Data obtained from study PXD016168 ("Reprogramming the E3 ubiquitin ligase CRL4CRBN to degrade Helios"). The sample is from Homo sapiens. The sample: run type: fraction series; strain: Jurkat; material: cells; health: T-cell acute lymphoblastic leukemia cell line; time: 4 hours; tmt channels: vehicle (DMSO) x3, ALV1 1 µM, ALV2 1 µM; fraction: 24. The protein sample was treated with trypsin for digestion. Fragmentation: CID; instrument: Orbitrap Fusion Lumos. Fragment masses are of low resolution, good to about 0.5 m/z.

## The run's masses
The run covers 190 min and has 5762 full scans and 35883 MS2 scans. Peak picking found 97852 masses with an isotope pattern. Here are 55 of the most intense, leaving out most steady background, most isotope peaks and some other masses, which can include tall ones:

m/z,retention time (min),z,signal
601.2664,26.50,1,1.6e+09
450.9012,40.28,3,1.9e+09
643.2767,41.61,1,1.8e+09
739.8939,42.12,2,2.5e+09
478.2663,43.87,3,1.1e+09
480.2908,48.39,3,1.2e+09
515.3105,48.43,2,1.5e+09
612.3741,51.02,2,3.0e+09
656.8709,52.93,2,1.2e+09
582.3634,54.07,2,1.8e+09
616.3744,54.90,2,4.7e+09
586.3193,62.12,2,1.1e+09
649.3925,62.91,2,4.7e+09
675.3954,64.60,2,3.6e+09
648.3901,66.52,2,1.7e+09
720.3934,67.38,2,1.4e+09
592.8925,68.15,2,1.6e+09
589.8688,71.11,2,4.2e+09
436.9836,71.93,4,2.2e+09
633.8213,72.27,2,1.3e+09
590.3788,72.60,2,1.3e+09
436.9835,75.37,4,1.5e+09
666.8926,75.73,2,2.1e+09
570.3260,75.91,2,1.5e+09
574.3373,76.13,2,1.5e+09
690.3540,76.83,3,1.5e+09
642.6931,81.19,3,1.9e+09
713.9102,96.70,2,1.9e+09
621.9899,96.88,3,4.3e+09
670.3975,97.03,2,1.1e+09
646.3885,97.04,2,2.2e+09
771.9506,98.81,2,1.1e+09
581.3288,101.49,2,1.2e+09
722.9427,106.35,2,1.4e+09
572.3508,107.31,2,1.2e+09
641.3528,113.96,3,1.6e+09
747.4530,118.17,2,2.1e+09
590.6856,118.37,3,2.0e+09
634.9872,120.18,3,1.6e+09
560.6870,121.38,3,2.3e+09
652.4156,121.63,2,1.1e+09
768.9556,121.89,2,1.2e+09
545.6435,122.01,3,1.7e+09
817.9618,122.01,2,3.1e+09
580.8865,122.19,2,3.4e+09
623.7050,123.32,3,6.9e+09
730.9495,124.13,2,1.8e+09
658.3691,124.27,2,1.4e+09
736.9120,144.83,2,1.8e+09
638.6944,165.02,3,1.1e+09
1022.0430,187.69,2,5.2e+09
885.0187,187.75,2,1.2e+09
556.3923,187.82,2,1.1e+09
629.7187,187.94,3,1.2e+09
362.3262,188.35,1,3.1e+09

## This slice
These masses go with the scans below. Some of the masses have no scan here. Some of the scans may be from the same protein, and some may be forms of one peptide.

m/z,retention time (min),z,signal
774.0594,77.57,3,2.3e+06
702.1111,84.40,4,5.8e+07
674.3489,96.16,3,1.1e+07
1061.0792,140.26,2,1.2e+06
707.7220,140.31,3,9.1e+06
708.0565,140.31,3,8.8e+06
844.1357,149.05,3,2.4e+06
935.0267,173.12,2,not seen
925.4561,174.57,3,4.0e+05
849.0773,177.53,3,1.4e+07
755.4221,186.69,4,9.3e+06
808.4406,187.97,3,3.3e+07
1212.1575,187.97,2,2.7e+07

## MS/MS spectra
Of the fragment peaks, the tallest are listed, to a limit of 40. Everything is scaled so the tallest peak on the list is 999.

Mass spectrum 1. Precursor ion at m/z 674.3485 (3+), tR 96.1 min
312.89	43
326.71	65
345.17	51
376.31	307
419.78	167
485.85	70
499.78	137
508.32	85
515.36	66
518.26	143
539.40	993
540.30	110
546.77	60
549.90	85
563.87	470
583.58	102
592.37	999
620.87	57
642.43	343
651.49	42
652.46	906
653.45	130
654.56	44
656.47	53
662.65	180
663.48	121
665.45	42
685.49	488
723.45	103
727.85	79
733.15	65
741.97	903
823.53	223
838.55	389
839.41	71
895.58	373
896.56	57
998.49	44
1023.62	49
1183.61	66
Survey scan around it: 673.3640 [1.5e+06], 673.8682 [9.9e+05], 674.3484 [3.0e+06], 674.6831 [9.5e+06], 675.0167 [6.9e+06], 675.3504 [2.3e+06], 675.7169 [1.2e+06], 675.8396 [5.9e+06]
Fragment assignments:
ion	m/z
y1 +K[TMT6plex]	376.31
y2 +Y	539.40
y4 +WL	838.55
y5 +G	895.58
y6 +Q	1023.62
b1 +[TMT6plex]-D	345.17
b3 +LG	515.36
b5 +HA	723.45
b7 +DC[Carbamidomethyl]	998.49
b7(2+)	499.78
b8(2+) +Q	563.87
b11(2+) +GWL	741.97
b12(2+) +Y	823.53
b6(2+) or y4(2+)	419.78
b9-H2O(2+) or y7-H2O(2+)	583.58
y7(2+) or b9(2+)	592.37
y3 or b4	652.46
b10(2+) or y9(2+)	685.49
y2 isotope	540.30
y4 isotope	839.41
y5 isotope	896.56
Best hit: [TMT6plex]-DLGHADC[Carbamidomethyl]QGWLYK[TMT6plex]
Conf.: 0.99
Other candidates: none
Protein: Interactor protein for cytohesin exchange factors 1 (IPCEF1, Q8WWN9) (or a close relative)

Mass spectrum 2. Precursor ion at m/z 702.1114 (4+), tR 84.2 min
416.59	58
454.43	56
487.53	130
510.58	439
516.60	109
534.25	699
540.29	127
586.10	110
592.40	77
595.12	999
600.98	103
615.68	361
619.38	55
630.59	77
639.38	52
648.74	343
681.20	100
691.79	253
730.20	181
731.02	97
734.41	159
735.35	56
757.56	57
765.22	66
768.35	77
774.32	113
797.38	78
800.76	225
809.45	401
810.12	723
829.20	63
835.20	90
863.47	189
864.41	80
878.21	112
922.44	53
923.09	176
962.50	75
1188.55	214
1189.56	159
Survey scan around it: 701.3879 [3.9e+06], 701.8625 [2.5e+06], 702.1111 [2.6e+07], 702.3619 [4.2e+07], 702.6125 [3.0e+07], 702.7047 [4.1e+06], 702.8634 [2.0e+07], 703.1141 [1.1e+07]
Fragment assignments:
ion	m/z
y5	619.38
y6 +D	734.41
y7 +E	863.47
y8 +V	962.50
y10 +PE	1188.55
y10(2+)	595.12
y11(2+) +A	630.59
b10(2+)	681.20
b11(3+) +V	487.53
b12(2+) +S	774.32
b12(3+)	516.60
b13(3+) +A	540.29
b15(2+) +PE	922.44
b15(3+)	615.68
b16(3+) +V	648.74
b17(3+) +E	691.79
b19(3+) +DD	768.35
b20(3+) +S	797.38
b13-H2O(2+)	800.76
b11(2+) or b18(3+)	730.20
b5 or b13(2+)	809.45
y6 isotope	735.35
y7 isotope	864.41
y10 isotope	1189.56
Best hit: [TMT6plex]-NPDRPTHLSLVSAPEVEDDSLER
Conf.: 0.99
Other candidates: none
Protein: ATP-dependent RNA helicase DHX8 (DHX8, Q14562)

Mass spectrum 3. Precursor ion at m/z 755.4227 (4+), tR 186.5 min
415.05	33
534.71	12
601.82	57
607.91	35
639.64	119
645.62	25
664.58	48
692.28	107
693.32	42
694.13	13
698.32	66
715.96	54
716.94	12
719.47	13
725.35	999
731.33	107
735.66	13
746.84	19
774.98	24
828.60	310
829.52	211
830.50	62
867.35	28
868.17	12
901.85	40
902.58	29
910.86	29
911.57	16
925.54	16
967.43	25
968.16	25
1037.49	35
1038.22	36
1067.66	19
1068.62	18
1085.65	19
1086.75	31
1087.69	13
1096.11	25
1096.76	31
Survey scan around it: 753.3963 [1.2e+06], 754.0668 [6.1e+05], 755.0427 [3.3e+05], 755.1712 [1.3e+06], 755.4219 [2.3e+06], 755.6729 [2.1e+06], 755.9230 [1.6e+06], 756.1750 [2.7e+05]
Fragment assignments:
ion	m/z
y7	731.33
y8 +P	828.60
b18-H2O(2+)	1086.75
y8 isotope	829.52
Best hit: [TMT6plex]-YGIRPENVIIYGQSIGTVPSVDLAAR picked at isotope +1
Conf.: 0.45
Other candidates: [TMT6plex]-YGIRPEN[Deamidated]VIIYGQSIGTVPSVDLAAR (confidence 0.40)
The 1 Da shift has two readings: isotope or deamidation.
Protein: Alpha/beta hydrolase domain-containing protein 17B (ABHD17B, Q5VST6)

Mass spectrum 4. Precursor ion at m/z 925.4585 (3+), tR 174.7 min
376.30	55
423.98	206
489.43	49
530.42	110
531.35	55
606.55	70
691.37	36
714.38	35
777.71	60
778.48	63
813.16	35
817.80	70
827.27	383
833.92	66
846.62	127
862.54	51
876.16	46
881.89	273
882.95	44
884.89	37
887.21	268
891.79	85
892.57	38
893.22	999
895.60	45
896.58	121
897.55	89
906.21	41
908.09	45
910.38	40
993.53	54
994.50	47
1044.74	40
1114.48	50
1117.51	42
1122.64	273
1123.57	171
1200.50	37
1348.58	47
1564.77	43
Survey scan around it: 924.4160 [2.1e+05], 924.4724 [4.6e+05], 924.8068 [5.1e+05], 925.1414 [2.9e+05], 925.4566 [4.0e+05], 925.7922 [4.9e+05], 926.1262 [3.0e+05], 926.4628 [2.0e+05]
Fragment assignments:
ion	m/z
y1 +K[TMT6plex]	376.30
y2 +L	489.43
y5 +PPY	846.62
y5(2+)	423.98
y7 +PT	1044.74
y8(2+) +S[Phospho]	606.55
y13(2+)	827.27
y14(2+) +E	891.79
b7	993.53
b8 +E	1122.64
b10 +PE	1348.58
parent-H3PO4(3+)	893.22
b8 isotope	1123.57
Best hit: [TMT6plex]-SDLDLGYEPEGSAS[Phospho]PTPPYLK[TMT6plex]
Conf.: 0.75
Other candidates: [TMT6plex]-SDLDLGYEPEGS[Phospho]ASPTPPYLK[TMT6plex] (confidence 0.05)
The doubt is over which residue is modified.
Protein: Axin-1 (AXIN1, O15169)

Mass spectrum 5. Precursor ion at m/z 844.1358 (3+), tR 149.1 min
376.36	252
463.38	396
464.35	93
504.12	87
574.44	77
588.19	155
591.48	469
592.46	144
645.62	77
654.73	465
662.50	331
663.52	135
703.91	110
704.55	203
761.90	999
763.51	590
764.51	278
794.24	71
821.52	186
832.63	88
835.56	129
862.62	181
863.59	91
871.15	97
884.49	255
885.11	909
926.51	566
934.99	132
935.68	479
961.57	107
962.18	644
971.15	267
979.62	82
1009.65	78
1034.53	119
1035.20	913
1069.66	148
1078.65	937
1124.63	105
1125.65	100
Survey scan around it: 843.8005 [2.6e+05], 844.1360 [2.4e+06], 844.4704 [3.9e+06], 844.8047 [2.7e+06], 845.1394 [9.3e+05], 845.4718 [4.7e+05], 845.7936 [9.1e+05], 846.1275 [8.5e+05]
Fragment assignments:
ion	m/z
y1 +K[TMT6plex]	376.36
y2 +S	463.38
y3 +Q	591.48
y4 +A	662.50
y5 +T	763.51
y6 +V	862.62
y7 +F	1009.65
y8 +D	1124.63
b7(2+)	504.12
b10(2+) +SVD	654.73
b11(2+) +V	703.91
b12(2+) +D	761.90
b15(2+) +FVT	934.99
b17(2+) +AQ	1034.53
y3-NH3	574.44
b10-H2O(2+)	645.62
b16-H2O(2+)	961.57
y2 isotope	464.35
y3 isotope	592.46
y4 isotope	663.52
y6 isotope	863.59
Best hit: [TMT6plex]-VLHGQEISVDVDFVTAQSK[TMT6plex]
Conf.: 0.99
Other candidates: none
Protein: Zinc finger C3H1 domain-containing protein (ZFC3H1, O60293)

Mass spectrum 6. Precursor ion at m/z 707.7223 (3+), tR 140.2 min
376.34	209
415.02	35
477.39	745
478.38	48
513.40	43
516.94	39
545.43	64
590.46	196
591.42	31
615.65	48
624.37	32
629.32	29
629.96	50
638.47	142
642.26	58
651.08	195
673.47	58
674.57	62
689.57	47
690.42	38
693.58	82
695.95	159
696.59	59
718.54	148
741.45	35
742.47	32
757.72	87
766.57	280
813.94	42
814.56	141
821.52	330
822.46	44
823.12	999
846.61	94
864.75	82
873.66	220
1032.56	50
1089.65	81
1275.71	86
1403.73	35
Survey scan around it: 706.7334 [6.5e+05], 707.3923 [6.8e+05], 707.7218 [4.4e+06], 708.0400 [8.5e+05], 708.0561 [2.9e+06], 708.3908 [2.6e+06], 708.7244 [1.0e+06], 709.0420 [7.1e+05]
Fragment assignments:
ion	m/z
y1 +K[TMT6plex]	376.34
y2 +T	477.39
y3 +I	590.46
y4 +Q	718.54
y5 +Q	846.61
y9(2+)	651.08
b6	821.52
b8 +PN	1032.56
b10 +GW	1275.71
b10(2+)	638.47
b11 +Q	1403.73
b12(2+) +Q	766.57
b13(2+) +I	823.12
b14(2+) +T	873.66
b5-H2O	689.57
b10-H2O(2+)	629.32
b11-H2O(2+)	693.58
b12-H2O(2+)	757.72
b13-H2O(2+)	813.94
b14-H2O(2+)	864.75
y7 or b9	1089.65
y2 isotope	478.38
y3 isotope	591.42
b6 isotope	822.46
Best hit: [TMT6plex]-SVGSFNPNGWQQITK[TMT6plex]
Conf.: 0.99
Other candidates: none
Protein: DNA-binding protein RFX7 (RFX7, Q2KHR2)

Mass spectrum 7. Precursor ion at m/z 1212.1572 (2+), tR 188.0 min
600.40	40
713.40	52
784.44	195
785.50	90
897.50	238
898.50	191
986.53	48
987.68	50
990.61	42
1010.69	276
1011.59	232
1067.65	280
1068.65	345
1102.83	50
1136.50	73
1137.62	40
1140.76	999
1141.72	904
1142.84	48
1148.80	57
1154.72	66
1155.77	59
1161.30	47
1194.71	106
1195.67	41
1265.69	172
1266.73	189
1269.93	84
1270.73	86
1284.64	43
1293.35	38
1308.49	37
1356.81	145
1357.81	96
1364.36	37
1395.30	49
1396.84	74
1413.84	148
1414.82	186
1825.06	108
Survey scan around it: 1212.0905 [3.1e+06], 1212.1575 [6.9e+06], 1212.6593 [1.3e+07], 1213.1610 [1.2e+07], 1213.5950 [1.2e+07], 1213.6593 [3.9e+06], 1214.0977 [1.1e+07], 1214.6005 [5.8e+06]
Fragment assignments:
ion	m/z
y7	986.53
y9 +PG	1140.76
y10 +E	1269.93
y11 +S	1356.81
y12 +G	1413.84
b8	713.40
b9 +A	784.44
b10 +L	897.50
b11 +I	1010.69
b12 +G	1067.65
b13 +S	1154.72
y12-NH3	1396.84
b14-H2O	1265.69
b14-NH3	1266.73
b9 isotope	785.50
y9 isotope	1141.72
y11 isotope	1357.81
Best hit: [Acetyl]-AVAVAMAGALIGSEPGPAEELAK[TMT6plex]
Conf.: 0.90
Other candidates: none
Protein: ATP-dependent RNA helicase DHX8 (DHX8, Q14562)

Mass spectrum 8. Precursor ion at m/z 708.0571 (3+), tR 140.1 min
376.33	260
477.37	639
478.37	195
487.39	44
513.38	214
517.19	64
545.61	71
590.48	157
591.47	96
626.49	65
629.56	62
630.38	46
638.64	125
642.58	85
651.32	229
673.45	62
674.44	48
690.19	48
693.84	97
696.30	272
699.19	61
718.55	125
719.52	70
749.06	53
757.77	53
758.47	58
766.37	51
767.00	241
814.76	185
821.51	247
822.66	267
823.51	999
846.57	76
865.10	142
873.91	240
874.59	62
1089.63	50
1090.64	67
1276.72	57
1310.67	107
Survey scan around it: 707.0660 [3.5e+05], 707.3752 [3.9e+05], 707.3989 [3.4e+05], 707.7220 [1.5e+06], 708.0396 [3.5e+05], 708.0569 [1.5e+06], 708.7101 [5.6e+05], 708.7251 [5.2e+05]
Relative to scan 6, the neutral mass is about 1.00 Da heavier. The peaks in common include that scan's b13(2+), b14(2+), y1, y2, y3, y4, y5 and y9(2+).
Fragment assignments:
ion	m/z
y1 +K[TMT6plex]	376.33
y2 +T	477.37
y3 +I	590.48
y4 +Q	718.55
y5 +Q	846.57
y7 +GW	1089.63
y7(2+)	545.61
y9(2+) +PN[Deamidated]	651.32
b6	821.51
b9 +PN[Deamidated]G	1090.64
b10 +W	1276.72
b10(2+)	638.64
b12(2+) +QQ	767.00
b13(2+) +I	823.51
b14(2+) +T	873.91
y9-H2O(2+)	642.58
b11-H2O(2+)	693.84
b13-H2O(2+)	814.76
b14-H2O(2+)	865.10
y2 isotope	478.37
y4 isotope	719.52
Best hit: [TMT6plex]-SVGSFNPN[Deamidated]GWQQITK[TMT6plex]
Conf.: 0.75
Other candidates: [TMT6plex]-SVGSFNPNGWQQITK[TMT6plex] picked at isotope +1 (confidence 0.15)
The 1 Da shift has two readings: isotope or deamidation.
Protein: DNA-binding protein RFX7 (RFX7, Q2KHR2)

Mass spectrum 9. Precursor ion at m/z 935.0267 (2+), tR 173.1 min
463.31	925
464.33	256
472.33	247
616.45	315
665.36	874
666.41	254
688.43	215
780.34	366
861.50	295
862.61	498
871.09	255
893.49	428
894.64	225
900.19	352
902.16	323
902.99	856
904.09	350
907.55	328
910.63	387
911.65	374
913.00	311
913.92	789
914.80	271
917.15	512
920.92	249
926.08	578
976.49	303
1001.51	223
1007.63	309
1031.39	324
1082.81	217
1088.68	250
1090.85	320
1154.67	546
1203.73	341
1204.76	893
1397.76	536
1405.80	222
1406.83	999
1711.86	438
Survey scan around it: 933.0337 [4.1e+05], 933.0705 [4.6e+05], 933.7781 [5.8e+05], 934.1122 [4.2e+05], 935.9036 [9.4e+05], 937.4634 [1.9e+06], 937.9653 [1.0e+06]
Fragment assignments:
ion	m/z
y2 +SK[TMT6plex]	463.31
y4 +SD	665.36
y5 +D	780.34
y6 +L	893.49
b2 +[TMT6plex]-LE	472.33
b4 +GS	616.45
b6 +VF	862.61
b8 +LL	1088.68
b9 +D	1203.73
b11 +SD	1405.80
y2 isotope	464.33
y4 isotope	666.41
y6 isotope	894.64
Best hit: [TMT6plex]-LEGSVFLLDSDSK[TMT6plex] picked at isotope +1
Conf.: 0.99
Other candidates: none
Protein: DNA-binding protein RFX7 (RFX7, Q2KHR2)

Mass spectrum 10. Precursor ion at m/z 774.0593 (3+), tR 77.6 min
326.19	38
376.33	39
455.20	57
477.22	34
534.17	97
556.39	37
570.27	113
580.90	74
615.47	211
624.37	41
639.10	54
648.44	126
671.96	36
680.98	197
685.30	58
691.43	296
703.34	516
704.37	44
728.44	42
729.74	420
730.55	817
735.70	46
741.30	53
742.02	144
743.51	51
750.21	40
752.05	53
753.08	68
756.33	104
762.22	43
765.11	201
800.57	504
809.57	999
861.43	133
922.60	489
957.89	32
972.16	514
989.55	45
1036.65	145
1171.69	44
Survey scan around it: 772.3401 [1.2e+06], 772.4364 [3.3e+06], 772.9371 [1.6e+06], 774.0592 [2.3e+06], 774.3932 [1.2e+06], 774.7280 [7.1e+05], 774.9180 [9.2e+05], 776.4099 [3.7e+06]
Relative to scan 2, this peptide measures about 485.26 Da lighter. The peaks in common include scan 2's b10(2+), b15(2+), b16(3+) and b17(3+). Shifted by that mass: scan 2's y8 to 477.22 (y4 here), y10 to 703.34 (y6 here).
Fragment assignments:
ion	m/z
y4	477.22
y6 +PE	703.34
y8 +SA	861.43
b3 +[TMT6plex]-NPD	556.39
b9(2+)	624.37
b10(2+) +L	680.98
b11(2+) +V	730.55
b15(2+)	922.60
b16(2+) +V	972.16
b16(3+)	648.44
b17(2+) +E	1036.65
b17(3+)	691.43
y6-H2O	685.30
b10-H2O(2+)	671.96
b12-H2O(2+)	765.11
b13-H2O(2+)	800.57
b13-H2O(3+)	534.17
b9-H2O(2+) or b15(3+)	615.47
y14(2+) or y7-H2O	756.33
b5 or b13(2+)	809.57
y6 isotope	704.37
Best hit: [TMT6plex]-NPDRPTHLSLVSAPEVEDD
Conf.: 0.99
Other candidates: none
Protein: ATP-dependent RNA helicase DHX8 (DHX8, Q14562)

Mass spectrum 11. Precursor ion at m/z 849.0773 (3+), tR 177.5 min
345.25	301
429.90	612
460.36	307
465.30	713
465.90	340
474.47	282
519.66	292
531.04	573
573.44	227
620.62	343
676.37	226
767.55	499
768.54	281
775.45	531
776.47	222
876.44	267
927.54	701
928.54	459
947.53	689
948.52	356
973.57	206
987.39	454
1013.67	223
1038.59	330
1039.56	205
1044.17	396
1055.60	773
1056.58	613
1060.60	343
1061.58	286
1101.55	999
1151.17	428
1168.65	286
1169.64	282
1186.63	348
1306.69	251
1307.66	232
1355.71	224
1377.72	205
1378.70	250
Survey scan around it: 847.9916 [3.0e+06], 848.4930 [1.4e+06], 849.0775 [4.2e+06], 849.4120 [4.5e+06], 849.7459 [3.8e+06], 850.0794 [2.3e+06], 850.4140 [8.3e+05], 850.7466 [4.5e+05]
Fragment assignments:
ion	m/z
y4	460.36
y5 +I	573.44
y7 +GH	767.55
y8 +C[Carbamidomethyl]	927.54
y9 +Q	1055.60
y10 +I	1168.65
y11(2+) +A	620.62
y19(2+)	1044.17
b4	676.37
b5 +V	775.45
b6 +T	876.44
b7 +A	947.53
b7(2+)	474.47
b8 +L	1060.60
b10 +MD	1306.69
b11 +A	1377.72
b16(2+)	987.39
y9-NH3	1038.59
b1 or y3	345.25
y7 isotope	768.54
b5 isotope	776.47
y8 isotope	928.54
b7 isotope	948.52
y9-NH3 isotope	1039.56
y9 isotope	1056.58
b8 isotope	1061.58
b10 isotope	1307.66
Best hit: [TMT6plex]-DNC[Carbamidomethyl]GVTALMDAIQC[Carbamidomethyl]GHIDVAR
Conf.: 0.99
Other candidates: none
Protein: Ankyrin repeat domain-containing protein 16 (ANKRD16, Q6P6B7)

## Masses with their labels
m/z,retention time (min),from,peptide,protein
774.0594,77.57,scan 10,[TMT6plex]-NPDRPTHLSLVSAPEVEDD,DHX8
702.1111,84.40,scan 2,[TMT6plex]-NPDRPTHLSLVSAPEVEDDSLER,DHX8
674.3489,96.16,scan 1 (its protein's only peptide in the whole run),[TMT6plex]-DLGHADC[Carbamidomethyl]QGWLYK[TMT6plex],IPCEF1 (or a close relative) (rests on one peptide)
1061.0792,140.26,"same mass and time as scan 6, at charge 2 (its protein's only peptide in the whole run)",[TMT6plex]-SVGSFNPNGWQQITK[TMT6plex],RFX7 (rests on one peptide)
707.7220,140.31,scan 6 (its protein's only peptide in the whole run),[TMT6plex]-SVGSFNPNGWQQITK[TMT6plex],RFX7 (rests on one peptide)
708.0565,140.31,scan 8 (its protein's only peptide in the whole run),[TMT6plex]-SVGSFNPN[Deamidated]GWQQITK[TMT6plex] (uncertain),RFX7 (rests on one peptide)
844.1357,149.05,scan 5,[TMT6plex]-VLHGQEISVDVDFVTAQSK[TMT6plex],ZFC3H1
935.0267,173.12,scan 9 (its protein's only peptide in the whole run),[TMT6plex]-LEGSVFLLDSDSK[TMT6plex] picked at isotope +1,RFX7 (rests on one peptide)
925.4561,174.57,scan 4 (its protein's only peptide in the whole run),[TMT6plex]-SDLDLGYEPEGSAS[Phospho]PTPPYLK[TMT6plex] (site uncertain),AXIN1 (rests on one peptide)
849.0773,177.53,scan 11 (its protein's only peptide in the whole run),[TMT6plex]-DNC[Carbamidomethyl]GVTALMDAIQC[Carbamidomethyl]GHIDVAR,ANKRD16 (rests on one peptide)
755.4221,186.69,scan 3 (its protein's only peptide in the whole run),[TMT6plex]-YGIRPENVIIYGQSIGTVPSVDLAAR picked at isotope +1 (uncertain),ABHD17B (rests on one peptide)
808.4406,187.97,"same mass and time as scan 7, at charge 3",[Acetyl]-AVAVAMAGALIGSEPGPAEELAK[TMT6plex],DHX8
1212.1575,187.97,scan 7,[Acetyl]-AVAVAMAGALIGSEPGPAEELAK[TMT6plex],DHX8

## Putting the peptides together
- Scans 2, 7 and 10: 3 peptides of ATP-dependent RNA helicase DHX8 (DHX8, Q14562). These scans cover residues 2-24 and 366-388 of its 1220 residues.
- Scans 6, 8 and 9: 2 peptides of DNA-binding protein RFX7 (RFX7, Q2KHR2). These scans cover residues 760-787 of its 1460 residues.